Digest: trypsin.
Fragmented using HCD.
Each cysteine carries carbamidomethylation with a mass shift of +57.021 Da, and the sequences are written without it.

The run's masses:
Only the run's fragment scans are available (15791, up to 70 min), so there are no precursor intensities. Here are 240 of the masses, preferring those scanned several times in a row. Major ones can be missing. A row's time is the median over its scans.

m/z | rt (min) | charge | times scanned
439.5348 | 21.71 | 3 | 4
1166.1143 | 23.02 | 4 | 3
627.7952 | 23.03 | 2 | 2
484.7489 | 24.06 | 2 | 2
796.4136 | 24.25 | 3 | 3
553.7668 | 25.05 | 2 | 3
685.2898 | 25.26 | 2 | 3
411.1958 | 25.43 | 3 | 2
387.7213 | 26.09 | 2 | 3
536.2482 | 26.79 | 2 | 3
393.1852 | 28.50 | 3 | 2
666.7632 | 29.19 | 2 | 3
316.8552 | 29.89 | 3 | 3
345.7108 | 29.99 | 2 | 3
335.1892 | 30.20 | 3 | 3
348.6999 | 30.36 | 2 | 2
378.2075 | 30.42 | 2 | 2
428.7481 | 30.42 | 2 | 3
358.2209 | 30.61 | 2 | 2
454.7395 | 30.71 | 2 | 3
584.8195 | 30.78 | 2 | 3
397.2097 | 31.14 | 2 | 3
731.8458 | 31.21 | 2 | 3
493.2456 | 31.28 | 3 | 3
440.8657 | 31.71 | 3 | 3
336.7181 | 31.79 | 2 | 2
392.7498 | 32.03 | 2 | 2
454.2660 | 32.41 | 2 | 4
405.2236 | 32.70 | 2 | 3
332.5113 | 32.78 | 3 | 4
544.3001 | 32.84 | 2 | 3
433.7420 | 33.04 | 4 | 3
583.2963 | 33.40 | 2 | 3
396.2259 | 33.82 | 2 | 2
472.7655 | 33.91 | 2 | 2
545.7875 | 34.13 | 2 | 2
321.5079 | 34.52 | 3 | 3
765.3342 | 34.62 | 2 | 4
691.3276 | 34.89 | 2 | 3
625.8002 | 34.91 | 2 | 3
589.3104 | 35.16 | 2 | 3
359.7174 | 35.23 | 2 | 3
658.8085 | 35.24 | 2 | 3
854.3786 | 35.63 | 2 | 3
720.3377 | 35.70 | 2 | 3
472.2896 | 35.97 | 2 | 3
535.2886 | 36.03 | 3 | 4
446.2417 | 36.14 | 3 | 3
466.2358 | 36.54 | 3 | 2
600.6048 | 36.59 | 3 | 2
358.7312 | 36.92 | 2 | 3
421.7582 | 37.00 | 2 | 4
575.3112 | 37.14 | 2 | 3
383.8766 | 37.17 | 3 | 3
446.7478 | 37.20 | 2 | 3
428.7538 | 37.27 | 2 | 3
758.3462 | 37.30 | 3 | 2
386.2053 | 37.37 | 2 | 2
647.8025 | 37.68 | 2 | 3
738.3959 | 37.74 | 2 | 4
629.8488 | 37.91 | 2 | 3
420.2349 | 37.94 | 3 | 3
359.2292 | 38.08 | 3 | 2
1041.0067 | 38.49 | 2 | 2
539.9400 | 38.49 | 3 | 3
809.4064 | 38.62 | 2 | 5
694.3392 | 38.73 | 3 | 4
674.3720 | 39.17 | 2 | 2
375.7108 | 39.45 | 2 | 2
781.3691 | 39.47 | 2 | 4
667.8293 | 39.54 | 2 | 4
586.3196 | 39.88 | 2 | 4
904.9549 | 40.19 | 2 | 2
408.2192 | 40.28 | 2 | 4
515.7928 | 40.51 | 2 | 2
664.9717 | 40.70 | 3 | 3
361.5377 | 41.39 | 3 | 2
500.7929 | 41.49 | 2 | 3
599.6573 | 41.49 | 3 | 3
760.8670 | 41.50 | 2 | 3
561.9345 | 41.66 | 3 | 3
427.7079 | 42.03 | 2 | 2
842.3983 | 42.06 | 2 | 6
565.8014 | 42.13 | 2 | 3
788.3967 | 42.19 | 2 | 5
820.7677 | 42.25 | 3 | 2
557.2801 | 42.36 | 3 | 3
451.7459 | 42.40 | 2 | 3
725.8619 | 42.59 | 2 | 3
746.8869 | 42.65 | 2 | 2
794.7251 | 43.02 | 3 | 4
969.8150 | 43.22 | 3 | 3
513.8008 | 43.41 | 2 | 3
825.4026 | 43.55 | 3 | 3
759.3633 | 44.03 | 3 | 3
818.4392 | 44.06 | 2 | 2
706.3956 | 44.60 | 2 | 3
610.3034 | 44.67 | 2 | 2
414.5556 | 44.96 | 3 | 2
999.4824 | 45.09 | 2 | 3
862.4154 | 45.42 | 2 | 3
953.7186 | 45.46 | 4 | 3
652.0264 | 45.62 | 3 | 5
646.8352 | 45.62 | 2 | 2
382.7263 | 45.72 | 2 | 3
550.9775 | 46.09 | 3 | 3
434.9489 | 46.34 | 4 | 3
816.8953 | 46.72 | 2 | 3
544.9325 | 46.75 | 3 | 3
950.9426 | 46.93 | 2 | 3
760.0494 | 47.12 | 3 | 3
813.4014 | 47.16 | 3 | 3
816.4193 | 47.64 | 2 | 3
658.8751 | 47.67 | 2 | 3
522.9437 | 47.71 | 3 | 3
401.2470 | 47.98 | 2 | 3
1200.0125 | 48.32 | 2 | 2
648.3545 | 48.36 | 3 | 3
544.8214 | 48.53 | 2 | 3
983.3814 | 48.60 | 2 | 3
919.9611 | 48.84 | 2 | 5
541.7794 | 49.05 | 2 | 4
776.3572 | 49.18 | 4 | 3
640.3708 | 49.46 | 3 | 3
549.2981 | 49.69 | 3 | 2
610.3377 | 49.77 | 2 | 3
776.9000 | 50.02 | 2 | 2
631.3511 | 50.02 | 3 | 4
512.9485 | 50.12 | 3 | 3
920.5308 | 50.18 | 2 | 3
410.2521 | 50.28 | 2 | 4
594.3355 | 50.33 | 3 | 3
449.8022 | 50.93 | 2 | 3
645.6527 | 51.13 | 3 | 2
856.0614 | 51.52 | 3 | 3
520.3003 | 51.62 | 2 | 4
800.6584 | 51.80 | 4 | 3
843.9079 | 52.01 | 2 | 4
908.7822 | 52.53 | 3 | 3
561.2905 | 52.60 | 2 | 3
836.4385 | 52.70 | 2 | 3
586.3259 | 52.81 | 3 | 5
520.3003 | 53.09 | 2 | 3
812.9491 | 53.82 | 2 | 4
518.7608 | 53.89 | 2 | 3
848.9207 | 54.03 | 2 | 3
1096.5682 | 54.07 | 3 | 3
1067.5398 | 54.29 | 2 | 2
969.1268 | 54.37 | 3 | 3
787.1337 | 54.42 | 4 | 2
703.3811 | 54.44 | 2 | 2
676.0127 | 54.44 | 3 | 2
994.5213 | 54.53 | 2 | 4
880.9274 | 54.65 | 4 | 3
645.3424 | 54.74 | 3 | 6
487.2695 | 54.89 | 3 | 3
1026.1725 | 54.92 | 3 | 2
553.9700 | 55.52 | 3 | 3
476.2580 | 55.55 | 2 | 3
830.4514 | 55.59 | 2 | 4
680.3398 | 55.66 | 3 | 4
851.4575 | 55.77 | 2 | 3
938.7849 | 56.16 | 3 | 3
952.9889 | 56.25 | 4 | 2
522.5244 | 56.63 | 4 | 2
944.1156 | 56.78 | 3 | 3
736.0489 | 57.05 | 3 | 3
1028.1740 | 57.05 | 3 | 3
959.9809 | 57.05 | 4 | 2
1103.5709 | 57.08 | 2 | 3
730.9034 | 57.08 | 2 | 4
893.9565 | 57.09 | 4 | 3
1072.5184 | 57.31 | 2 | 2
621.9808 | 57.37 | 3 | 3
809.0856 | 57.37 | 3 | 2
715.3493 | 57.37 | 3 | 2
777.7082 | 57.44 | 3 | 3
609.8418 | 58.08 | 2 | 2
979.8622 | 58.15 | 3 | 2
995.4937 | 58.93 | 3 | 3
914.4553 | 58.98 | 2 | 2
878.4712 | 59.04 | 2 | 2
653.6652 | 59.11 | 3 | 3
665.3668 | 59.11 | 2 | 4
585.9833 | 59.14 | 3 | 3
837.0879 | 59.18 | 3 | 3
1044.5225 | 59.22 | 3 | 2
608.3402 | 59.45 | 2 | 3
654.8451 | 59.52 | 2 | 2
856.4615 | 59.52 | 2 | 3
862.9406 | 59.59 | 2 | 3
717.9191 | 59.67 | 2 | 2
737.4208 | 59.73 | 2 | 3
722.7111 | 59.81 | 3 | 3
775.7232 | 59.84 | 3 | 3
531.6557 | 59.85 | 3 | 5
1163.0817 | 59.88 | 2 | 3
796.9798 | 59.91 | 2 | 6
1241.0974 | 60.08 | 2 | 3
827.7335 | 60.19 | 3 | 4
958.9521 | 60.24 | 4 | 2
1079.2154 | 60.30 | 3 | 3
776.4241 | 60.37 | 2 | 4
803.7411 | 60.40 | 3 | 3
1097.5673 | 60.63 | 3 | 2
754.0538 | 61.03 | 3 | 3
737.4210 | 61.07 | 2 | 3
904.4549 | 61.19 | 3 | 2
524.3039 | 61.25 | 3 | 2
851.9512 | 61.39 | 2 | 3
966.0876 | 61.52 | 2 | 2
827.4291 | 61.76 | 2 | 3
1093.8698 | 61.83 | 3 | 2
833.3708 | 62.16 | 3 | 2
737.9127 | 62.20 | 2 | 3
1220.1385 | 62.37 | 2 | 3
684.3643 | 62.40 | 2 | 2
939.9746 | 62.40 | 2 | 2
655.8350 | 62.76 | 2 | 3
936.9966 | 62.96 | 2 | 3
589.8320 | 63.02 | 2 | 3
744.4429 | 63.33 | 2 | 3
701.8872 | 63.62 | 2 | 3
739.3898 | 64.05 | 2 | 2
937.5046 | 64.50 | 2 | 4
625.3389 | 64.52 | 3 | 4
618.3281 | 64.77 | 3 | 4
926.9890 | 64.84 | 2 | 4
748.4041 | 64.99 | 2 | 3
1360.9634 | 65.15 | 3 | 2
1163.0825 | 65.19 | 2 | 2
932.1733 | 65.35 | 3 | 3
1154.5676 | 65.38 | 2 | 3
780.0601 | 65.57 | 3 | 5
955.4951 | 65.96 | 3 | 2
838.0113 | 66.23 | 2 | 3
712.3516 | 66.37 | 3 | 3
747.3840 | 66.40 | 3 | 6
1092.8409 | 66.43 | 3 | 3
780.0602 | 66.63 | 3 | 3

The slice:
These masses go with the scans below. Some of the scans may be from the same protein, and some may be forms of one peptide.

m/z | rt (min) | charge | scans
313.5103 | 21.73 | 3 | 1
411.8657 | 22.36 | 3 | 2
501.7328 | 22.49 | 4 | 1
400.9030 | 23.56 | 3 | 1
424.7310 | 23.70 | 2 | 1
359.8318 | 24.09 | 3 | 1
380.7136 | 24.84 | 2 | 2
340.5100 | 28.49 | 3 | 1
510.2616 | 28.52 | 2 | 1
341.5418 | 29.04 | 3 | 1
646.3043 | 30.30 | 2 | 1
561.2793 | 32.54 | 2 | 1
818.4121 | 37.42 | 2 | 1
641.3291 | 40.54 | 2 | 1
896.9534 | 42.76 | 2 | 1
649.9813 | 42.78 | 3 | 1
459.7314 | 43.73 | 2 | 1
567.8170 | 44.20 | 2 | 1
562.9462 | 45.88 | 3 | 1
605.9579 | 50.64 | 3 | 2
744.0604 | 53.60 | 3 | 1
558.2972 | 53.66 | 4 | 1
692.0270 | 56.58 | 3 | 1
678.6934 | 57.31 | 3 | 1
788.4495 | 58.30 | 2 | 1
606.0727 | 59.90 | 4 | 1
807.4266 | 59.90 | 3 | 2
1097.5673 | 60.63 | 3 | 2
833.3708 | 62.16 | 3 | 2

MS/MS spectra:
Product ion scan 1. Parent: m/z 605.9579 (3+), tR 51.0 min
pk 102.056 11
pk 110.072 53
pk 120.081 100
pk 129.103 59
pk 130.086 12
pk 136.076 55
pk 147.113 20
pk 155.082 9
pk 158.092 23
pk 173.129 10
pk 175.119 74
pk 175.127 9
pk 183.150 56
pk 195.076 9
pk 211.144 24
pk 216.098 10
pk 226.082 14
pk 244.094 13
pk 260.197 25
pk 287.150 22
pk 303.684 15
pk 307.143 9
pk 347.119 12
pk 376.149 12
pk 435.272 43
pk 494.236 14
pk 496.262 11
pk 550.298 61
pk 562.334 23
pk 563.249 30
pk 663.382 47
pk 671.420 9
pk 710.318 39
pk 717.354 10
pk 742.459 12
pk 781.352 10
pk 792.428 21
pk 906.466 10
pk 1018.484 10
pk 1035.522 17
Peaks accounted for: 102.056 -> E immonium | 120.081 -> F immonium | 158.092 -> y1-NH3 | 175.119 -> y1 | 216.098 -> b4-NH3 2+ | 226.082 -> int EN-H2O | 244.094 -> int EN | 435.272 -> y3 | 550.298 -> y4 | 563.249 -> b5 | 663.382 -> y5 | 710.318 -> b6 | 717.354 -> b7-CH4SO | 781.352 -> b7 | 792.428 -> y6 | 906.466 -> y7 | 1018.484 -> y8-NH3 | 1035.522 -> y8
Leading candidate: KM(+15.99)ATDFAENELDLFR
Probability: 99%
Source protein: Non-structural maintenance of chromosomes element 1 homolog (NSMCE1, Q8WV22, Homo sapiens)

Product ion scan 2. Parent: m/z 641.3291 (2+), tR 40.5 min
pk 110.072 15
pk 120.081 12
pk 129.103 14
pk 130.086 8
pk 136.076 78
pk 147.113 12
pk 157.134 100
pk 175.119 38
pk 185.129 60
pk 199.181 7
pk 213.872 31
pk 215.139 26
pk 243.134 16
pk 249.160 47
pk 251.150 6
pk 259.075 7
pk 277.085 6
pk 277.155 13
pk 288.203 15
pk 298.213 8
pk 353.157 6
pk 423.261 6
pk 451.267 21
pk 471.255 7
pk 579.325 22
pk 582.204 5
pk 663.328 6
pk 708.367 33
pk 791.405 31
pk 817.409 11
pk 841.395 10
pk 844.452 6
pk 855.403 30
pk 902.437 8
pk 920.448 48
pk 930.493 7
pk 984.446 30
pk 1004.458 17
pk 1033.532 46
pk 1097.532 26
Peaks accounted for: 136.076 -> Y immonium | 157.134 -> a2 | 175.119 -> y1 | 185.129 -> b2 | 215.139 -> int LE-CO | 243.134 -> int LE | 249.160 -> int YI-CO | 259.075 -> int EM(+15.99)-H2O | 277.085 -> int EM(+15.99) | 277.155 -> int YI | 288.203 -> y2 | 298.213 -> b3 | 451.267 -> y3 | 579.325 -> y4 | 708.367 -> y5 | 791.405 -> y6-CH4SO | 855.403 -> y6 | 920.448 -> y7-CH4SO | 984.446 -> y7 | 1033.532 -> y8-CH4SO | 1097.532 -> y8
Leading candidate: AILEM(+15.99)EQYIR
Probability: 99%
Source protein: Non-structural maintenance of chromosomes element 1 homolog (NSMCE1, Q8WV22, Homo sapiens)

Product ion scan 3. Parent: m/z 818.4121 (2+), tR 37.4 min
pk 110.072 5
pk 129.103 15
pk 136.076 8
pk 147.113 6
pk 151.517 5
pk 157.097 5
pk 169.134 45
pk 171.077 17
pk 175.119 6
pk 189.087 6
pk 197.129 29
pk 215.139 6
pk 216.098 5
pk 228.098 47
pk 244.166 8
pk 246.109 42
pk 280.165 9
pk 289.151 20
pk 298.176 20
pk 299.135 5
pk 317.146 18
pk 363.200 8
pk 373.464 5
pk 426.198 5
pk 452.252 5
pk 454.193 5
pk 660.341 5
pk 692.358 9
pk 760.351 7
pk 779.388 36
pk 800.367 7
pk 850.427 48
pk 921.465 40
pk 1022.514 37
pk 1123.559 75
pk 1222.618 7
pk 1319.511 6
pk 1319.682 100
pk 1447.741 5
Peaks accounted for: 169.134 -> int PV-CO | 171.077 -> b2-H2O | 175.119 -> y1 | 189.087 -> b2 | 197.129 -> int PV | 216.098 -> int SGA | 228.098 -> b3-H2O | 246.109 -> b3 | 280.165 -> int PVT-H2O | 289.151 -> a4 | 298.176 -> int PVT | 299.135 -> b4-H2O | 317.146 -> b4 | 363.200 -> y3 | 660.341 -> y13 2+ | 692.358 -> y6 | 779.388 -> y7 | 850.427 -> y8 | 921.465 -> y9 | 1022.514 -> y10 | 1123.559 -> y11 | 1222.618 -> y12 | 1319.682 -> y13 | 1447.741 -> y15
Leading candidate: TSGAPVTTAASSLETSR
Probability: 99%
Source protein: Leukosialin (SPN, P16150, Homo sapiens)

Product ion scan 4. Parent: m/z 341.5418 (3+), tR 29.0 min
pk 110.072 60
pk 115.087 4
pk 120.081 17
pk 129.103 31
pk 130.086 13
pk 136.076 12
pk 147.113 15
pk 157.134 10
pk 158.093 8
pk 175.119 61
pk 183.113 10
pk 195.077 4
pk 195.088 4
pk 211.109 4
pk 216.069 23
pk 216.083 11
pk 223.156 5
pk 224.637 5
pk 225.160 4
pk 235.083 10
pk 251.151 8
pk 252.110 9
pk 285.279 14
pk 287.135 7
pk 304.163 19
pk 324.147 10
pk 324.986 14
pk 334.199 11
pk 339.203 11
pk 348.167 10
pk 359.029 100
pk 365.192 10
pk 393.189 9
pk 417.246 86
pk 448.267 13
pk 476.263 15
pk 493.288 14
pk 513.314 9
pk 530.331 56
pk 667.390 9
Peaks accounted for: 110.072 -> H immonium | 158.093 -> y1-NH3 | 175.119 -> y1 | 223.156 -> int HL-CO | 225.160 -> b2-NH3 | 251.151 -> int HL | 252.110 -> int NH | 287.135 -> y2-NH3 | 304.163 -> y2 | 334.199 -> y5 2+ | 339.203 -> b3-NH3 | 365.192 -> int LNH | 417.246 -> y3 | 476.263 -> b4-NH3 | 493.288 -> b4 | 530.331 -> y4 | 667.390 -> y5
Leading candidate: KLNHLLER
Probability: 99%
Source protein: GPI-anchor transamidase component GPAA1 (GPAA1, O43292, Homo sapiens)

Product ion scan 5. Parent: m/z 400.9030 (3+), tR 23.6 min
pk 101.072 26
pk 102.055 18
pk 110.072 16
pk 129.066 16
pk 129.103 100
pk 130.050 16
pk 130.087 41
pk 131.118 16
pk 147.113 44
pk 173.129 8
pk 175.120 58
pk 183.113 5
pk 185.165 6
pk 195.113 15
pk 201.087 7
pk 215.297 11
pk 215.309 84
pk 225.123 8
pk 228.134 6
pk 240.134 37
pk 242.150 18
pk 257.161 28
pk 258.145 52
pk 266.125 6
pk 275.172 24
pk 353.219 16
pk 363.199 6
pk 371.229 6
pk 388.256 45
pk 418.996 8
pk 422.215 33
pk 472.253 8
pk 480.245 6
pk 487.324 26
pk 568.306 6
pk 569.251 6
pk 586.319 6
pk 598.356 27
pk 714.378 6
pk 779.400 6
Peaks accounted for: 101.072 -> Q immonium | 102.055 -> E immonium | 129.103 -> b2 2+ | 130.087 -> y1-NH3 | 147.113 -> y1 | 201.087 -> int EA | 228.134 -> int QV | 242.150 -> int LQ | 257.161 -> y2-H2O | 258.145 -> y2-NH3 | 275.172 -> y2 | 371.229 -> y3-NH3 | 388.256 -> y3 | 487.324 -> y4 | 568.306 -> b5-H2O | 586.319 -> b5 | 598.356 -> y5-NH3 | 714.378 -> b6
Leading candidate: KKEAEQVLQK
Probability: 99%
Source protein: Non-structural maintenance of chromosomes element 1 homolog (NSMCE1, Q8WV22, Homo sapiens)

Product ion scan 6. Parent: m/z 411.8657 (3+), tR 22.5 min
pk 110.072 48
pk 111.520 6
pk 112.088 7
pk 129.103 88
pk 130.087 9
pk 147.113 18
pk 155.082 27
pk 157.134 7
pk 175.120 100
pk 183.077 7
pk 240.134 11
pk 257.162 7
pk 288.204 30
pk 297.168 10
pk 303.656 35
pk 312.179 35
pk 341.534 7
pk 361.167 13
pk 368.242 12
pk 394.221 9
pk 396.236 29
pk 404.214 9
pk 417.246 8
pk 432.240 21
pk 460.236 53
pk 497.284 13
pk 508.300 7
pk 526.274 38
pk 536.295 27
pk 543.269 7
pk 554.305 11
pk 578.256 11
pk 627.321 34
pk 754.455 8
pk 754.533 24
Peaks accounted for: 110.072 -> H immonium | 112.088 -> R-NH3 immonium | 175.120 -> y1 | 297.168 -> b3-CH4SO | 312.179 -> y2 | 361.167 -> b3 | 394.221 -> y3-NH3 | 396.236 -> b4-CH4SO | 432.240 -> a4 | 460.236 -> b4 | 526.274 -> y4 | 543.269 -> b5-CH4SO | 627.321 -> y5
Leading candidate: RM(+15.99)GVM(+15.99)TDVHR
Probability: 99%
Source protein: Non-structural maintenance of chromosomes element 1 homolog (NSMCE1, Q8WV22, Homo sapiens)

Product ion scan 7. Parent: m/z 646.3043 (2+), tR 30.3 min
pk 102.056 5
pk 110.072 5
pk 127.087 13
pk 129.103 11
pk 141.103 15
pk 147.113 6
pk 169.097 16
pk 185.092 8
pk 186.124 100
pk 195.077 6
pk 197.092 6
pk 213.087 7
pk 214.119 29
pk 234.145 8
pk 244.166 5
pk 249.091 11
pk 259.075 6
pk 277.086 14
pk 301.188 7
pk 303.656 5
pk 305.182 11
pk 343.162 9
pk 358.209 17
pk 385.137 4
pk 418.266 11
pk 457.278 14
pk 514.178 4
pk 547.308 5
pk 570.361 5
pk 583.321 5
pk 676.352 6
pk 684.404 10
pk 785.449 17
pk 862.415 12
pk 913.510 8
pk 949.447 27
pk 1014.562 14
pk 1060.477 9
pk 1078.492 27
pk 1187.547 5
Peaks accounted for: 102.056 -> E immonium | 129.103 -> y1-H2O | 147.113 -> y1 | 186.124 -> a2 | 197.092 -> b2-NH3 | 214.119 -> b2 | 234.145 -> y2 | 305.182 -> y3 | 343.162 -> b3 | 418.266 -> y4 | 547.308 -> y5 | 676.352 -> y6 | 862.415 -> y8 | 949.447 -> y9 | 1060.477 -> y10-H2O | 1078.492 -> y10
Leading candidate: NVESGEEELASK
Probability: 99%
Source protein: Serine/threonine-protein phosphatase PGAM5, mitochondrial (PGAM5, Q96HS1, Homo sapiens)

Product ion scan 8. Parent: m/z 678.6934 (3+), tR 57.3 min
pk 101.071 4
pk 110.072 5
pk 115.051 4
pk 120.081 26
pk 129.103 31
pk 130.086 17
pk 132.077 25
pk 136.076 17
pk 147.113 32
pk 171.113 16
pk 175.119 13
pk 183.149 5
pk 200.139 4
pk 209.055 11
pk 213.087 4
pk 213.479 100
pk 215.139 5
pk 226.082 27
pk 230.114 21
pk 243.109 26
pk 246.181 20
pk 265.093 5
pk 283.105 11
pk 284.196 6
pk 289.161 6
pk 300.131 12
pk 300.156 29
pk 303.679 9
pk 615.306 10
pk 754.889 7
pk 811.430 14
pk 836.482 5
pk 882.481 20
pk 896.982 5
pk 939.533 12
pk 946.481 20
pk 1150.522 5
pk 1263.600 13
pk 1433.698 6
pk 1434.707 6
Peaks accounted for: 101.071 -> Q immonium | 129.103 -> y1-H2O | 130.086 -> y1-NH3 | 136.076 -> Y immonium | 147.113 -> y1 | 226.082 -> b2-NH3 | 243.109 -> b2 | 246.181 -> y2 | 283.105 -> b3-NH3 | 284.196 -> int GII | 300.131 -> b3 | 754.889 -> y12 2+ | 811.430 -> y13 2+
Leading candidate: NQGIIALSYRDWEEIVK
Probability: 90%
Source protein: Non-structural maintenance of chromosomes element 4 homolog A (NSMCE4A, Q9NXX6, Homo sapiens)

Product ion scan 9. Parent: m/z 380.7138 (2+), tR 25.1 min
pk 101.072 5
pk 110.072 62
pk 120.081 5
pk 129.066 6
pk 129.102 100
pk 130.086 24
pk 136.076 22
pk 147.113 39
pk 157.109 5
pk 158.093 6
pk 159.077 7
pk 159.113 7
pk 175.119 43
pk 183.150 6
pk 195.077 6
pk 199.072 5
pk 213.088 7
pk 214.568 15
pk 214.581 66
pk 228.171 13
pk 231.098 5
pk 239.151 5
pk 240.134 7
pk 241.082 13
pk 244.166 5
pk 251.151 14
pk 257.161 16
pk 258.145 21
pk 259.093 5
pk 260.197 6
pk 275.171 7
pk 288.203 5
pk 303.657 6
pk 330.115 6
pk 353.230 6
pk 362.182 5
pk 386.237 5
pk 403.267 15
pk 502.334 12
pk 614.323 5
Peaks accounted for: none made
Leading candidate: unassigned

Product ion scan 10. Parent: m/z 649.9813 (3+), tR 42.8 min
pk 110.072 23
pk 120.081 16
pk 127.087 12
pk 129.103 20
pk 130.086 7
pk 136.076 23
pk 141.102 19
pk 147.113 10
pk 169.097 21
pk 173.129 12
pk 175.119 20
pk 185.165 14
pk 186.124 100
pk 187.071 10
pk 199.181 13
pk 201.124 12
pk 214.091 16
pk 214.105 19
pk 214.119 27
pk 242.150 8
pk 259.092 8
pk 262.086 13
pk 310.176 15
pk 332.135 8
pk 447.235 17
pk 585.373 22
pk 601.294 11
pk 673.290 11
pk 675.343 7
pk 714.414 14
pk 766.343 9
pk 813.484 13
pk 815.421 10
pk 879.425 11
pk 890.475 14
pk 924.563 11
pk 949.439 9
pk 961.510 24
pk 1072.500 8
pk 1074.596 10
Relative to scan 7, this peptide measures about 656.33 Da heavier. Recurring here: scan 7's b2 and y1. Shifted by that mass: scan 7's y2 to 890.475 (y7 here), y3 to 961.510 (y8 here), y4 to 1074.596 (y9 here).
Peaks accounted for: 110.072 -> H immonium | 129.103 -> y1-H2O | 130.086 -> y1-NH3 | 136.076 -> Y immonium | 147.113 -> y1 | 186.124 -> a2 | 187.071 -> int GE | 214.119 -> b2 | 259.092 -> int EE | 310.176 -> y2 | 447.235 -> y3 | 675.343 -> y5 | 890.475 -> y7 | 961.510 -> y8 | 1074.596 -> y9
Leading candidate: NVESGEEELASKLDHYK
Probability: 99%
Source protein: Serine/threonine-protein phosphatase PGAM5, mitochondrial (PGAM5, Q96HS1, Homo sapiens)

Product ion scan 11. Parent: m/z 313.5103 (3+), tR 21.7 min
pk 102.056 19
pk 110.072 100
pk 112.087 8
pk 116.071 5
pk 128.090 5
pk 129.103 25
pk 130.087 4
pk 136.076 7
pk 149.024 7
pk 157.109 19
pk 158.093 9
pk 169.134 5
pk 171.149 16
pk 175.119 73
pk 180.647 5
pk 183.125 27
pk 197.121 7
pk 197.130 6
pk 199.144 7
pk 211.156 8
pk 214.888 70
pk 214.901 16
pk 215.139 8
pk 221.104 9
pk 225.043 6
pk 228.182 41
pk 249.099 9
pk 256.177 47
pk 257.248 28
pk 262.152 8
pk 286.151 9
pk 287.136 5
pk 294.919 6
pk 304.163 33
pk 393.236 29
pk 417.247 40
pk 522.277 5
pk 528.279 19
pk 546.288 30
Peaks accounted for: 102.056 -> E immonium | 110.072 -> H immonium | 112.087 -> R-NH3 immonium | 157.109 -> y1-H2O | 158.093 -> y1-NH3 | 175.119 -> y1 | 197.121 -> b3 2+ | 228.182 -> a2 | 256.177 -> b2 | 286.151 -> y2-H2O | 287.136 -> y2-NH3 | 304.163 -> y2 | 393.236 -> b3 | 417.247 -> y3 | 522.277 -> b4 | 528.279 -> y4-H2O | 546.288 -> y4
Leading candidate: RVHELER
Probability: 99%
Source protein: Dehydrogenase/reductase SDR family member 7 (DHRS7, Q9Y394, Homo sapiens)

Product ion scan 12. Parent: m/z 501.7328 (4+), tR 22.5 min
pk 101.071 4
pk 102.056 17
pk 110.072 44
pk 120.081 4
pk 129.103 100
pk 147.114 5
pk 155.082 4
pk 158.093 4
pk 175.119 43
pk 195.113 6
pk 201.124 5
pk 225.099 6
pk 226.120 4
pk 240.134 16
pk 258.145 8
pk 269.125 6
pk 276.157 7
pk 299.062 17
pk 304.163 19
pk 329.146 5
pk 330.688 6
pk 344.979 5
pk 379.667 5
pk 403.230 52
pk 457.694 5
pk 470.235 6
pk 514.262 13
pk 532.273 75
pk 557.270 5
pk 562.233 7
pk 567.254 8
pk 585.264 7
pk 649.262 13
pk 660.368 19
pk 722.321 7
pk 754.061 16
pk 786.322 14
Peaks accounted for: 101.071 -> Q immonium | 102.056 -> E immonium | 110.072 -> H immonium | 158.093 -> y1-NH3 | 175.119 -> y1 | 225.099 -> int SH | 240.134 -> int EK-H2O | 258.145 -> int EK | 304.163 -> y2 | 329.146 -> int QEA | 330.688 -> y5 2+ | 403.230 -> y3 | 457.694 -> b7 2+ | 514.262 -> y4-H2O | 532.273 -> y4 | 562.233 -> b4 | 585.264 -> b5-CH4SO | 649.262 -> b5 | 660.368 -> y5 | 722.321 -> b6-CH4SO | 786.322 -> b6
Leading candidate: RM(+15.99)EESHQEATEKEVER
Probability: 99%
Source protein: Non-structural maintenance of chromosomes element 4 homolog A (NSMCE4A, Q9NXX6, Homo sapiens)

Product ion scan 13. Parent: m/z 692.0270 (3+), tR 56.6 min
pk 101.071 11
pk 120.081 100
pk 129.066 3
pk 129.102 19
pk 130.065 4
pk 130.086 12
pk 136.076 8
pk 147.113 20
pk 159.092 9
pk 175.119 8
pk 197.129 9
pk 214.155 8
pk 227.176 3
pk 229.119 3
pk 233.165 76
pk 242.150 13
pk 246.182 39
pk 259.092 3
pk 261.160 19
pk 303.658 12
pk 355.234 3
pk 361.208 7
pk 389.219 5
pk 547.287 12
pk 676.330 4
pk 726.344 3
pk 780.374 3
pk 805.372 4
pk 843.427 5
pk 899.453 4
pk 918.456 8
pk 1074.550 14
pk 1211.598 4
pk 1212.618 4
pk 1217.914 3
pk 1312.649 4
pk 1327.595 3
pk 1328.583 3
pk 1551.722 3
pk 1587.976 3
Peaks accounted for: 101.071 -> Q immonium | 120.081 -> F immonium | 129.102 -> y1-H2O | 130.086 -> y1-NH3 | 147.113 -> y1 | 159.092 -> W immonium | 214.155 -> int LQ-CO | 227.176 -> int LL | 233.165 -> a2 | 242.150 -> int LQ | 246.182 -> y2 | 259.092 -> int EE | 261.160 -> b2 | 355.234 -> int LQL | 361.208 -> y3 | 389.219 -> b3 | 547.287 -> y4 | 676.330 -> y5 | 805.372 -> y6 | 843.427 -> y14 2+ | 918.456 -> y7 | 1074.550 -> y9 | 1211.598 -> y10 | 1312.649 -> y11
Leading candidate: FLQLLM(+15.99)THGVLEEWDVK
Probability: 99%
Source protein: Non-structural maintenance of chromosomes element 1 homolog (NSMCE1, Q8WV22, Homo sapiens)

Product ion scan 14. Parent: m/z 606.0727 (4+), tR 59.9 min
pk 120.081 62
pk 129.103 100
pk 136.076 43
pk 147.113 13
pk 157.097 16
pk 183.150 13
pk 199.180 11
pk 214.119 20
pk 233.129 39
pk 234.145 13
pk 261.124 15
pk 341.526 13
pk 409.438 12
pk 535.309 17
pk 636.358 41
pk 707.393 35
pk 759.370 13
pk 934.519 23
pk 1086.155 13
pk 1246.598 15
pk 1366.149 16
Peaks accounted for: 129.103 -> a2 | 136.076 -> Y immonium | 147.113 -> y1 | 157.097 -> b2 | 214.119 -> int VN | 234.145 -> y2 | 535.309 -> y5 | 636.358 -> y6 | 707.393 -> y7 | 934.519 -> y9
Leading candidate: GVTEDDGRPIYALVNLATTSISK as its M+1 isotope
Probability: 90%
Source protein: Non-structural maintenance of chromosomes element 1 homolog (NSMCE1, Q8WV22, Homo sapiens)

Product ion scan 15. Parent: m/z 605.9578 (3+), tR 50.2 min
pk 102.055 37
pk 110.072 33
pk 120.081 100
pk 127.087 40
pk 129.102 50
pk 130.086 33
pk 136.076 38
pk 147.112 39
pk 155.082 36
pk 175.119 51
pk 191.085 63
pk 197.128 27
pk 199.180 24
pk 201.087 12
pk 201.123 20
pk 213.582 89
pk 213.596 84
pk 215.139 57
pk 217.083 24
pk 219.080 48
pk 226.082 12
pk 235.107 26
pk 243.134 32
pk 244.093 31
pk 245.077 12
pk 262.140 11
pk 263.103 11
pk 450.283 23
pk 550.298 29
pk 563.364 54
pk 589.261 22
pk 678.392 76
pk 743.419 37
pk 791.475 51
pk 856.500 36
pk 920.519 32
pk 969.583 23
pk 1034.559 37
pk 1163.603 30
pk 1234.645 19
Peaks accounted for: 102.055 -> E immonium | 120.081 -> F immonium | 129.102 -> y1-H2O | 130.086 -> y1-NH3 | 147.112 -> y1 | 155.082 -> b2-CH4SO | 191.085 -> a2 | 201.087 -> int AE | 215.139 -> int EL-CO | 217.083 -> int TD | 219.080 -> b2 | 226.082 -> int EN-H2O | 235.107 -> int DF-CO | 243.134 -> int EL | 244.093 -> int EN | 263.103 -> int DF | 450.283 -> y3 | 563.364 -> y4 | 589.261 -> b6-CH4SO | 678.392 -> y5 | 791.475 -> y6 | 920.519 -> y7 | 1034.559 -> y8 | 1163.603 -> y9 | 1234.645 -> y10
Leading candidate: M(+15.99)ATDFAENELDLFRK
Probability: 99%
Source protein: Non-structural maintenance of chromosomes element 1 homolog (NSMCE1, Q8WV22, Homo sapiens)

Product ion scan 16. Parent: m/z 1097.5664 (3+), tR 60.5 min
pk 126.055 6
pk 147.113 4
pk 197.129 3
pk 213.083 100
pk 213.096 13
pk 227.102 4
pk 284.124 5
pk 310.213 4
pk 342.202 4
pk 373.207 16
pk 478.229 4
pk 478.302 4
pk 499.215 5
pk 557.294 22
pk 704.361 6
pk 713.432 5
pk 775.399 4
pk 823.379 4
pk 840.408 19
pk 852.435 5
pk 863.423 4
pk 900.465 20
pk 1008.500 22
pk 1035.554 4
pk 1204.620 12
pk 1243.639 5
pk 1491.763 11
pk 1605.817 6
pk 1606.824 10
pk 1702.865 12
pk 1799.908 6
Peaks accounted for: 147.113 -> y1 | 197.129 -> int PV | 227.102 -> int EP | 284.124 -> int GEP | 310.213 -> int PVL | 342.202 -> b3 | 373.207 -> y3 | 478.229 -> int PPPAD | 478.302 -> int PAPVL | 499.215 -> int PNTGE | 557.294 -> y5 | 704.361 -> y6 | 775.399 -> y7 | 823.379 -> b8-NH3 | 840.408 -> b8 | 900.465 -> y17 2+ | 1008.500 -> b10 | 1035.554 -> y9 | 1204.620 -> b12 | 1491.763 -> b15 | 1605.817 -> y15 | 1606.824 -> y15 13C | 1702.865 -> y16 | 1799.908 -> y17
Leading candidate: ILDPNTGEPAPVLSSPPPADVSTFLAFPSPEK
Probability: 90%
Source protein: Ran GTPase-activating protein 1 (RANGAP1, P46060, Homo sapiens)

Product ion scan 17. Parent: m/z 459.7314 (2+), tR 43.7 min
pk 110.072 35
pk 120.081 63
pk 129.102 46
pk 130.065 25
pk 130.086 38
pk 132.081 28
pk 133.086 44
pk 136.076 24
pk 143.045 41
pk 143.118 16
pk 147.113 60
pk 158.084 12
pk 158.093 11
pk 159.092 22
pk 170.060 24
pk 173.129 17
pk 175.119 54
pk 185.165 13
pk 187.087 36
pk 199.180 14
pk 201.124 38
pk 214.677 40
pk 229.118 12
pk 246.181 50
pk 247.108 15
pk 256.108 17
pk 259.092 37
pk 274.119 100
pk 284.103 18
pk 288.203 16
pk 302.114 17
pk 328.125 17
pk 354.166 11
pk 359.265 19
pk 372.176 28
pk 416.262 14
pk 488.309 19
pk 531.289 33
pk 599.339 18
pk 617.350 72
Peaks accounted for: 129.102 -> y1-H2O | 130.086 -> y1-NH3 | 147.113 -> y1 | 159.092 -> W immonium | 246.181 -> y2 | 274.119 -> a2 | 284.103 -> b2-H2O | 302.114 -> b2 | 354.166 -> int EEI-H2O | 359.265 -> y3 | 372.176 -> int EEI | 488.309 -> y4 | 599.339 -> y5-H2O | 617.350 -> y5
Leading candidate: DWEEIVK
Probability: 99%
Source protein: Non-structural maintenance of chromosomes element 4 homolog A (NSMCE4A, Q9NXX6, Homo sapiens)

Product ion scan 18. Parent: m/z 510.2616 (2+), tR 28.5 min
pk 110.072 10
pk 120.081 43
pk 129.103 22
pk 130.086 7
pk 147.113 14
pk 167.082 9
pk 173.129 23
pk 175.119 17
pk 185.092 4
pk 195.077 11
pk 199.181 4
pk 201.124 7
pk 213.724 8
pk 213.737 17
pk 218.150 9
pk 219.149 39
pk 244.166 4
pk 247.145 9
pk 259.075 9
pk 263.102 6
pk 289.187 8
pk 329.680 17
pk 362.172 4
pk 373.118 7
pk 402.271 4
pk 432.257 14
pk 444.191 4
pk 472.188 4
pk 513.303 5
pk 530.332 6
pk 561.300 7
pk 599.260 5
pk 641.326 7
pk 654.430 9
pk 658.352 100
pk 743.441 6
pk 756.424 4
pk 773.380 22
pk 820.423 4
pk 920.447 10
Peaks accounted for: 120.081 -> F immonium | 175.119 -> y1 | 219.149 -> a2 | 247.145 -> b2 | 263.102 -> int FD | 329.680 -> y5 2+ | 362.172 -> b3 | 432.257 -> y3 | 561.300 -> y4 | 641.326 -> y5-NH3 | 658.352 -> y5 | 773.380 -> y6 | 920.447 -> y7
Leading candidate: VFDPEKER
Probability: 99%
Source protein: Non-structural maintenance of chromosomes element 1 homolog (NSMCE1, Q8WV22, Homo sapiens)

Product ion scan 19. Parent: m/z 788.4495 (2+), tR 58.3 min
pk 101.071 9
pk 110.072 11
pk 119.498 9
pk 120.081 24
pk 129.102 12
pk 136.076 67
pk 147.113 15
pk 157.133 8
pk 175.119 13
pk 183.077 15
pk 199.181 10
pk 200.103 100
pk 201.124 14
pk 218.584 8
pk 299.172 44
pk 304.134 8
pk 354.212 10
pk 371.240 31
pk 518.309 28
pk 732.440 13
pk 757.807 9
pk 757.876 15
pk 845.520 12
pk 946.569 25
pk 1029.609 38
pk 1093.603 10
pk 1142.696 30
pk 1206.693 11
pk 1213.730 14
Peaks accounted for: 101.071 -> Q immonium | 120.081 -> F immonium | 175.119 -> y1 | 183.077 -> b2-NH3 | 200.103 -> b2 | 299.172 -> b3 | 354.212 -> y3-NH3 | 371.240 -> y3 | 518.309 -> y4 | 732.440 -> y6 | 845.520 -> y7 | 946.569 -> y8 | 1029.609 -> y9-CH4SO | 1093.603 -> y9 | 1142.696 -> y10-CH4SO | 1206.693 -> y10 | 1213.730 -> y11-CH4SO
Leading candidate: AQVALM(+15.99)TLTLFPVR
Probability: 99%
Source protein: Lysophosphatidylcholine acyltransferase 1 (LPCAT1, Q8NF37, Homo sapiens)

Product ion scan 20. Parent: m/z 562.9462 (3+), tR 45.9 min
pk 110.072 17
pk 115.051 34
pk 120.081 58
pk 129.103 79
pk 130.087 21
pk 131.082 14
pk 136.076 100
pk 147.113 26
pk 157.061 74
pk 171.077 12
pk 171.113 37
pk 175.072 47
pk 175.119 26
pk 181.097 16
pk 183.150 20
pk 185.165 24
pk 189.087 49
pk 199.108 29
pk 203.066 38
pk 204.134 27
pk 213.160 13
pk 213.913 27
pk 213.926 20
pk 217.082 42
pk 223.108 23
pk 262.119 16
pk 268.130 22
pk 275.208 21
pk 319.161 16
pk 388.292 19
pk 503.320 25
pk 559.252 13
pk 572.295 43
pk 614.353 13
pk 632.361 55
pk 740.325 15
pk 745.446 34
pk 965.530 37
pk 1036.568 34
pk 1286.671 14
Peaks accounted for: 129.103 -> y1-H2O | 130.087 -> y1-NH3 | 136.076 -> Y immonium | 147.113 -> y1 | 175.072 -> a2 | 203.066 -> b2 | 275.208 -> y2 | 388.292 -> y3 | 503.320 -> y4 | 614.353 -> y5-H2O | 632.361 -> y5 | 745.446 -> y6 | 965.530 -> y8 | 1036.568 -> y9 | 1286.671 -> y11
Leading candidate: SDPTSYAGYIEDLKK
Probability: 99%
Source protein: Sodium/potassium-transporting ATPase subunit beta-3 (ATP1B3, P54709, Homo sapiens)

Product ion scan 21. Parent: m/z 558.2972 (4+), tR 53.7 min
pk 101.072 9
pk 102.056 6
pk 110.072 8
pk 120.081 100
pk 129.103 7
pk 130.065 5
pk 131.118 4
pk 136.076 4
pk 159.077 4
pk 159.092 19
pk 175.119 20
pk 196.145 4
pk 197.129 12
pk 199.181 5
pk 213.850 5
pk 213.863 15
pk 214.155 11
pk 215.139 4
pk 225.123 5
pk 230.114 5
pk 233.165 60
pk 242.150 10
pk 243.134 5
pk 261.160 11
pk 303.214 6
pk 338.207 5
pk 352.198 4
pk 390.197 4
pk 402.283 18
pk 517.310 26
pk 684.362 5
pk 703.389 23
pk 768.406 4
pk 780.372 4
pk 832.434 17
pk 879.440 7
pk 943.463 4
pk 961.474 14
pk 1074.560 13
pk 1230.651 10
Relative to scan 13, this peptide measures about 156.10 Da heavier. The peaks in common include that scan's b2. Shifted by that mass: that scan's y1 to 303.214 (y2 here), y2 to 402.283 (y3 here), y3 to 517.310 (y4 here), y4 to 703.389 (y5 here), y5 to 832.434 (y6 here).
Peaks accounted for: 101.072 -> Q immonium | 102.056 -> E immonium | 110.072 -> H immonium | 120.081 -> F immonium | 159.092 -> W immonium | 175.119 -> y1 | 214.155 -> int LQ-CO | 215.139 -> int LE-CO | 225.123 -> int LE-H2O | 233.165 -> a2 | 242.150 -> int LQ | 243.134 -> int LE | 261.160 -> b2 | 303.214 -> y2 | 352.198 -> y5 2+ | 402.283 -> y3 | 517.310 -> y4 | 684.362 -> y11 2+ | 703.389 -> y5 | 832.434 -> y6 | 943.463 -> y7-H2O | 961.474 -> y7 | 1074.560 -> y8 | 1230.651 -> y10
Leading candidate: FLQLLM(+15.99)THGVLEEWDVKR
Probability: 99%
Source protein: Non-structural maintenance of chromosomes element 1 homolog (NSMCE1, Q8WV22, Homo sapiens)

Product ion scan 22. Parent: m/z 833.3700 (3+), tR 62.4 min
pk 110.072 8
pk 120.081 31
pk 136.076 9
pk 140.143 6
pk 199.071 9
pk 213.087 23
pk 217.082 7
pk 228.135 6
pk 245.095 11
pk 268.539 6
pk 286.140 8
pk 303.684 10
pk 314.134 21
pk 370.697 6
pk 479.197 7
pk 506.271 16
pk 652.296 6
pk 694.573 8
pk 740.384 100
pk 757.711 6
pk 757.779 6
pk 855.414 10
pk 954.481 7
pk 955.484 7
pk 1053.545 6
Peaks accounted for: 110.072 -> H immonium | 120.081 -> F immonium | 213.087 -> int DP | 217.082 -> a2 | 245.095 -> int PM(+15.99) | 314.134 -> a3 | 370.697 -> y6 2+ | 479.197 -> int PM(+15.99)SF | 506.271 -> y4 | 740.384 -> y6 | 855.414 -> y7 | 954.481 -> y8 | 955.484 -> y8 13C | 1053.545 -> y9
Leading candidate: EDPDTPM(+15.99)SFFDFVVDPHSFPR
Probability: 90%
Source protein: Non-structural maintenance of chromosomes element 4 homolog A (NSMCE4A, Q9NXX6, Homo sapiens)

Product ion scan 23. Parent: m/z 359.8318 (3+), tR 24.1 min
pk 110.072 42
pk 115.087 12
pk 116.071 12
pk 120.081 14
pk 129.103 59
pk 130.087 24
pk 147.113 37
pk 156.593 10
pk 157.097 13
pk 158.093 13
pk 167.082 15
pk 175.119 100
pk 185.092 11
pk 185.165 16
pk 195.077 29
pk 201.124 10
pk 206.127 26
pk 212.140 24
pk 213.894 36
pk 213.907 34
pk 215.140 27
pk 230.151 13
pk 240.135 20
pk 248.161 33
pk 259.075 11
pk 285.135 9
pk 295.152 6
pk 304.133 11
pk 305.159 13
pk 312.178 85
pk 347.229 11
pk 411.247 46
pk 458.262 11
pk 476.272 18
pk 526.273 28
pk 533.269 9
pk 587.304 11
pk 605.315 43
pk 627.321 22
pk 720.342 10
Compared with scan 6, the neutral mass is about 156.10 Da lighter. The peaks in common include that scan's y1, y2, y4 and y5. Moved by the same mass: that scan's b4 to 304.133 (b3 here).
Peaks accounted for: 110.072 -> H immonium | 129.103 -> int GV-CO | 156.593 -> y2 2+ | 157.097 -> int GV | 158.093 -> y1-NH3 | 175.119 -> y1 | 206.127 -> y3 2+ | 240.135 -> b3-CH4SO | 295.152 -> y2-NH3 | 304.133 -> b3 | 305.159 -> y5-H2O 2+ | 312.178 -> y2 | 411.247 -> y3 | 526.273 -> y4 | 627.321 -> y5
Leading candidate: M(+15.99)GVM(+15.99)TDVHR
Probability: 99%
Source protein: Non-structural maintenance of chromosomes element 1 homolog (NSMCE1, Q8WV22, Homo sapiens)

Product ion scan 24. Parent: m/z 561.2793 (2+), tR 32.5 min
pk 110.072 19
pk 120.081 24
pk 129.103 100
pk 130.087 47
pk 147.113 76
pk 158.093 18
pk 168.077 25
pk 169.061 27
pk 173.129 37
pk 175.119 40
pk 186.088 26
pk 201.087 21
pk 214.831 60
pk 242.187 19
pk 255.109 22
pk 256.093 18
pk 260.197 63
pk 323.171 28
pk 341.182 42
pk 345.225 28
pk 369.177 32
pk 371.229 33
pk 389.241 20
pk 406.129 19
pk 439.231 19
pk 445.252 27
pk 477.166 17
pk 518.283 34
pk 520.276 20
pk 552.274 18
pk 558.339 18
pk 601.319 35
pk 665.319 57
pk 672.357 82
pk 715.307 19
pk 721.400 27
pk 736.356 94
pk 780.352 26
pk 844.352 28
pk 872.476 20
Peaks accounted for: 129.103 -> y1-H2O | 130.087 -> y1-NH3 | 147.113 -> y1 | 158.093 -> a2 | 168.077 -> b2-H2O | 169.061 -> b2-NH3 | 186.088 -> b2 | 242.187 -> y2-H2O | 255.109 -> b3-H2O | 256.093 -> b3-NH3 | 260.197 -> y2 | 369.177 -> b4-NH3 | 371.229 -> y3-H2O | 389.241 -> y3 | 406.129 -> int M(+15.99)EE | 439.231 -> b5-H2O | 477.166 -> int AM(+15.99)EE | 518.283 -> y4 | 552.274 -> parent-H2O 2+ | 601.319 -> y5-CH4SO | 665.319 -> y5 | 672.357 -> y6-CH4SO | 715.307 -> b7-H2O | 736.356 -> y6 | 844.352 -> b8-H2O | 872.476 -> y8-CH4SO
Leading candidate: QGSLAM(+15.99)EELK
Probability: 99%
Source protein: Leukosialin (SPN, P16150, Homo sapiens)

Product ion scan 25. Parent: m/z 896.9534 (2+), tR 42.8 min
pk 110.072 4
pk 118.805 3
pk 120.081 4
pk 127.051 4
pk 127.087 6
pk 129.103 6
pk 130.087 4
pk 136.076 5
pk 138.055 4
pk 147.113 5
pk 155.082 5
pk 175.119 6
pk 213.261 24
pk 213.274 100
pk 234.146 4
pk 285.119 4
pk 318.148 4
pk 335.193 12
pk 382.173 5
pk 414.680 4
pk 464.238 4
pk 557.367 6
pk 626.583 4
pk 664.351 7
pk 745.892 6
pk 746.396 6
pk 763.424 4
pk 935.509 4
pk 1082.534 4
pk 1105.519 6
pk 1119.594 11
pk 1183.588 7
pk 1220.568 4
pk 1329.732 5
Peaks accounted for: 129.103 -> y1-H2O | 130.087 -> y1-NH3 | 147.113 -> y1 | 234.146 -> y2 | 285.119 -> b4-H2O | 335.193 -> y3 | 382.173 -> b5-H2O | 464.238 -> y4 | 664.351 -> y6 | 745.892 -> y14 2+ | 746.396 -> y7-NH3 | 763.424 -> y7 | 935.509 -> y9 | 1082.534 -> y10 | 1119.594 -> y11-CH4SO | 1183.588 -> y11 | 1329.732 -> y13-CH4SO
Leading candidate: GTSGPPLTM(+15.99)ATVSLETSK
Probability: 99%
Source protein: Leukosialin (SPN, P16150, Homo sapiens)

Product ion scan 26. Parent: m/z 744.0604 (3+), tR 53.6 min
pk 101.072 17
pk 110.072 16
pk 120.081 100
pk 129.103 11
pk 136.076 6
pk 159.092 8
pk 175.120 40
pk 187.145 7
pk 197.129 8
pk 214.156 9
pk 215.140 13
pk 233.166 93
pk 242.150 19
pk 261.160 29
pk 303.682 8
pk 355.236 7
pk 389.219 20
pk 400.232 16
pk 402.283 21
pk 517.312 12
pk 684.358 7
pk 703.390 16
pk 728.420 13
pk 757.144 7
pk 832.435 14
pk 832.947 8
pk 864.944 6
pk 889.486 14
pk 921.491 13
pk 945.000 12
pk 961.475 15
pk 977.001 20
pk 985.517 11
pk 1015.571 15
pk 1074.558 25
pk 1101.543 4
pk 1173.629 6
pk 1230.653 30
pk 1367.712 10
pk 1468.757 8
Same neutral mass as scan 21, in a different charge state and at about the same time. Recurring here: that scan's y3, y4, y5, y6, y7, y8, y10 and y11 2+.
Peaks accounted for: 101.072 -> Q immonium | 110.072 -> H immonium | 120.081 -> F immonium | 159.092 -> W immonium | 175.120 -> y1 | 214.156 -> int LQ-CO | 233.166 -> a2 | 242.150 -> int LQ | 261.160 -> b2 | 355.236 -> int LQL | 389.219 -> b3 | 402.283 -> y3 | 517.312 -> y4 | 684.358 -> y11 2+ | 703.390 -> y5 | 832.435 -> y6 | 832.947 -> y14-CH4SO 2+ | 864.944 -> y14 2+ | 889.486 -> y15-CH4SO 2+ | 921.491 -> y15 2+ | 961.475 -> y7 | 977.001 -> y16-NH3 2+ | 985.517 -> y16 2+ | 1074.558 -> y8 | 1173.629 -> y9 | 1230.653 -> y10 | 1367.712 -> y11 | 1468.757 -> y12
Leading candidate: FLQLLM(+15.99)THGVLEEWDVKR
Probability: 99%
Source protein: Non-structural maintenance of chromosomes element 1 homolog (NSMCE1, Q8WV22, Homo sapiens)

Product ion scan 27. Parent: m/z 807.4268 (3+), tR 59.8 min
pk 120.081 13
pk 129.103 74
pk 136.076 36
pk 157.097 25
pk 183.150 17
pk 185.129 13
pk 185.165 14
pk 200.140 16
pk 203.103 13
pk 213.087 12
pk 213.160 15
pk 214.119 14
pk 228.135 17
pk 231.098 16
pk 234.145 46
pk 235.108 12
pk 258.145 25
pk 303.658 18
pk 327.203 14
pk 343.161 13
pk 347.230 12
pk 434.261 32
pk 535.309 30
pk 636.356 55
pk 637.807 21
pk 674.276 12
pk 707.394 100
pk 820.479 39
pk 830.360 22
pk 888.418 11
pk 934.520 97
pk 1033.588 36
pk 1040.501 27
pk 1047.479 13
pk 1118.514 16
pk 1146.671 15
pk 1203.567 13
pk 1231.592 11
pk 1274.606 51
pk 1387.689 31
Peaks accounted for: 129.103 -> a2 | 136.076 -> Y immonium | 157.097 -> b2 | 185.129 -> int AL | 185.165 -> int LV-CO | 200.140 -> int NL-CO | 203.103 -> int TT | 213.087 -> int TE-H2O | 213.160 -> int LV | 214.119 -> int VN | 228.135 -> int NL | 231.098 -> int TE | 234.145 -> y2 | 235.108 -> int YA | 258.145 -> b3 | 327.203 -> int LVN | 347.230 -> y3 | 434.261 -> y4 | 535.309 -> y5 | 636.356 -> y6 | 637.807 -> b12 2+ | 707.394 -> y7 | 820.479 -> y8 | 830.360 -> b8 | 934.520 -> y9 | 1033.588 -> y10 | 1040.501 -> b10 | 1146.671 -> y11 | 1203.567 -> b11 | 1274.606 -> b12 | 1387.689 -> b13
Leading candidate: GVTEDDGRPIYALVNLATTSISK
Probability: 99%
Source protein: Non-structural maintenance of chromosomes element 1 homolog (NSMCE1, Q8WV22, Homo sapiens)

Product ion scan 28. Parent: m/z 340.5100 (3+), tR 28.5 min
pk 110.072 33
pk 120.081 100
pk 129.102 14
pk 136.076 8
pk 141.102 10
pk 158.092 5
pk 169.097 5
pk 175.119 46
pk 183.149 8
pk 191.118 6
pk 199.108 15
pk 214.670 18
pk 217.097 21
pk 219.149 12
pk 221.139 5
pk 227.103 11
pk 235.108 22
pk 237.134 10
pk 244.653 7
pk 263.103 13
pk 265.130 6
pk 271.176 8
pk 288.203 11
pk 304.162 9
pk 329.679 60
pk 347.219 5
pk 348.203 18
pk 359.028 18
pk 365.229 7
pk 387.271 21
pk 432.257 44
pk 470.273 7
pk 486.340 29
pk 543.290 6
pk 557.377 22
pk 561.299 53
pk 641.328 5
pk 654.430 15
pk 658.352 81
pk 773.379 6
The same neutral mass as scan 18, at another charge and at about the same time. The peaks in common include that scan's y1, y3, y4, y5, y5 2+ and y6.
Peaks accounted for: 120.081 -> F immonium | 158.092 -> y1-NH3 | 175.119 -> y1 | 199.108 -> int PE-CO | 219.149 -> a2 | 227.103 -> int PE | 235.108 -> int FD-CO | 263.103 -> int FD | 304.162 -> y2 | 329.679 -> y5 2+ | 432.257 -> y3 | 543.290 -> y4-H2O | 561.299 -> y4 | 641.328 -> y5-NH3 | 658.352 -> y5 | 773.379 -> y6
Leading candidate: VFDPEKER
Probability: 99%
Source protein: Non-structural maintenance of chromosomes element 1 homolog (NSMCE1, Q8WV22, Homo sapiens)

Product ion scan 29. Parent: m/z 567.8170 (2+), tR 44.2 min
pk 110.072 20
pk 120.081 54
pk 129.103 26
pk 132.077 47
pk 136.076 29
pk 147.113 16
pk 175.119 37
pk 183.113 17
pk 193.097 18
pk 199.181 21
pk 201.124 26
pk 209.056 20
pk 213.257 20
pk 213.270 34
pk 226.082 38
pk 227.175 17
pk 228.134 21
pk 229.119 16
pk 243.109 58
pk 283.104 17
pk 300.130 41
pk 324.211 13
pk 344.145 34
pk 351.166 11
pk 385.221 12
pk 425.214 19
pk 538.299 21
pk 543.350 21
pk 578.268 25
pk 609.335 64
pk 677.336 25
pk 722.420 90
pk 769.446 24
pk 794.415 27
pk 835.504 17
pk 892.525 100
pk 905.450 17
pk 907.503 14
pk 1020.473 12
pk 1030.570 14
Peaks accounted for: 136.076 -> Y immonium | 175.119 -> y1 | 183.113 -> int LS-H2O | 199.181 -> int II-CO | 201.124 -> int LS | 226.082 -> b2-NH3 | 227.175 -> int II | 243.109 -> b2 | 283.104 -> b3-NH3 | 300.130 -> b3 | 425.214 -> y3 | 538.299 -> y4 | 609.335 -> y5 | 722.420 -> y6 | 835.504 -> y7 | 892.525 -> y8
Leading candidate: NQGIIALSYR
Probability: 99%
Source protein: Non-structural maintenance of chromosomes element 4 homolog A (NSMCE4A, Q9NXX6, Homo sapiens)

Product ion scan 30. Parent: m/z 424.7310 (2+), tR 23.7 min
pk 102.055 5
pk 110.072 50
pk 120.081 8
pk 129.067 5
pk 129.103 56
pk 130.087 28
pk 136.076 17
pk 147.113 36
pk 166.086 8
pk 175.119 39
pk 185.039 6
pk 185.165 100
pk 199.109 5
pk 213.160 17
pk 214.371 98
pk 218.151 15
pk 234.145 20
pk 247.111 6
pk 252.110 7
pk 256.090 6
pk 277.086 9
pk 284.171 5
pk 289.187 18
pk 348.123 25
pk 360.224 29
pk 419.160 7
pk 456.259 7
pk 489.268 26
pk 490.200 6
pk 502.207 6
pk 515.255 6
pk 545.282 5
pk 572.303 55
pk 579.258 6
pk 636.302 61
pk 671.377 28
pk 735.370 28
Peaks accounted for: 102.055 -> E immonium | 129.103 -> y1-H2O | 130.087 -> y1-NH3 | 147.113 -> y1 | 185.165 -> a2 | 213.160 -> b2 | 218.151 -> y2 | 247.111 -> int VM(+15.99) | 277.086 -> int M(+15.99)E | 289.187 -> y3 | 348.123 -> int M(+15.99)EA | 360.224 -> y4 | 419.160 -> int M(+15.99)EAA | 489.268 -> y5 | 572.303 -> y6-CH4SO | 636.302 -> y6 | 671.377 -> y7-CH4SO | 735.370 -> y7
Leading candidate: IVM(+15.99)EAAAK
Probability: 99%
Source protein: Aldehyde dehydrogenase family 3 member A2 (ALDH3A2, P51648, Homo sapiens)

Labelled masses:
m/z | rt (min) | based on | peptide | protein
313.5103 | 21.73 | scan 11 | RVHELER | DHRS7
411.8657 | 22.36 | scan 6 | RM(+15.99)GVM(+15.99)TDVHR | NSMCE1
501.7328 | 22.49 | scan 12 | RM(+15.99)EESHQEATEKEVER | NSMCE4A
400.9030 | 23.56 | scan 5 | KKEAEQVLQK | NSMCE1
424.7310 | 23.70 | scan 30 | IVM(+15.99)EAAAK | ALDH3A2
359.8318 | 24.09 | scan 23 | M(+15.99)GVM(+15.99)TDVHR | NSMCE1
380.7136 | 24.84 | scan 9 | unassigned | -
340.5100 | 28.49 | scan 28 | VFDPEKER | NSMCE1
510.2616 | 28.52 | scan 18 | VFDPEKER | NSMCE1
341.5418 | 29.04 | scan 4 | KLNHLLER | GPAA1
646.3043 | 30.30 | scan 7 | NVESGEEELASK | PGAM5
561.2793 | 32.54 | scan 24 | QGSLAM(+15.99)EELK | SPN
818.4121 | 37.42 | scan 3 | TSGAPVTTAASSLETSR | SPN
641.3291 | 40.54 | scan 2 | AILEM(+15.99)EQYIR | NSMCE1
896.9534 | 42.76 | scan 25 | GTSGPPLTM(+15.99)ATVSLETSK | SPN
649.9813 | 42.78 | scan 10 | NVESGEEELASKLDHYK | PGAM5
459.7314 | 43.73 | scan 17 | DWEEIVK | NSMCE4A
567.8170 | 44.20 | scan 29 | NQGIIALSYR | NSMCE4A
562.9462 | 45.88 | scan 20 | SDPTSYAGYIEDLKK | ATP1B3
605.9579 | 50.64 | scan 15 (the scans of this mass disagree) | M(+15.99)ATDFAENELDLFRK | NSMCE1
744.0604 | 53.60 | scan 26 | FLQLLM(+15.99)THGVLEEWDVKR | NSMCE1
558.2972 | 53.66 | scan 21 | FLQLLM(+15.99)THGVLEEWDVKR | NSMCE1
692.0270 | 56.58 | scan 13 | FLQLLM(+15.99)THGVLEEWDVK | NSMCE1
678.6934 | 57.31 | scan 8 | NQGIIALSYRDWEEIVK | NSMCE4A
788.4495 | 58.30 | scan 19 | AQVALM(+15.99)TLTLFPVR | LPCAT1
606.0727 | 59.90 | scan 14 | GVTEDDGRPIYALVNLATTSISK as its M+1 isotope | NSMCE1
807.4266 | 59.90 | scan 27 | GVTEDDGRPIYALVNLATTSISK | NSMCE1
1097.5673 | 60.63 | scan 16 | ILDPNTGEPAPVLSSPPPADVSTFLAFPSPEK | RANGAP1
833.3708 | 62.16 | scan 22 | EDPDTPM(+15.99)SFFDFVVDPHSFPR | NSMCE4A

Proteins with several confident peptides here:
- Scans 1, 2, 5, 6, 13, 14, 15, 18, 21, 23, 26, 27 and 28: 10 peptides of Non-structural maintenance of chromosomes element 1 homolog (NSMCE1, Q8WV22, Homo sapiens). These scans cover residues 7-16, 18-35, 74-111, 143-152, 172-181 and 242-249 of its 266 residues.
- Scans 3, 24 and 25: 3 peptides of Leukosialin (SPN, P16150, Homo sapiens). These scans cover residues 146-180 and 353-362 of its 400 residues.
- Scans 7 and 10: 2 peptides of Serine/threonine-protein phosphatase PGAM5, mitochondrial (PGAM5, Q96HS1, Homo sapiens). These scans cover residues 77-93 of its 289 residues.
- Scans 8, 12, 17, 22 and 29: 5 peptides of Non-structural maintenance of chromosomes element 4 homolog A (NSMCE4A, Q9NXX6, Homo sapiens). These scans cover residues 254-269, 280-300 and 349-365 of its 385 residues.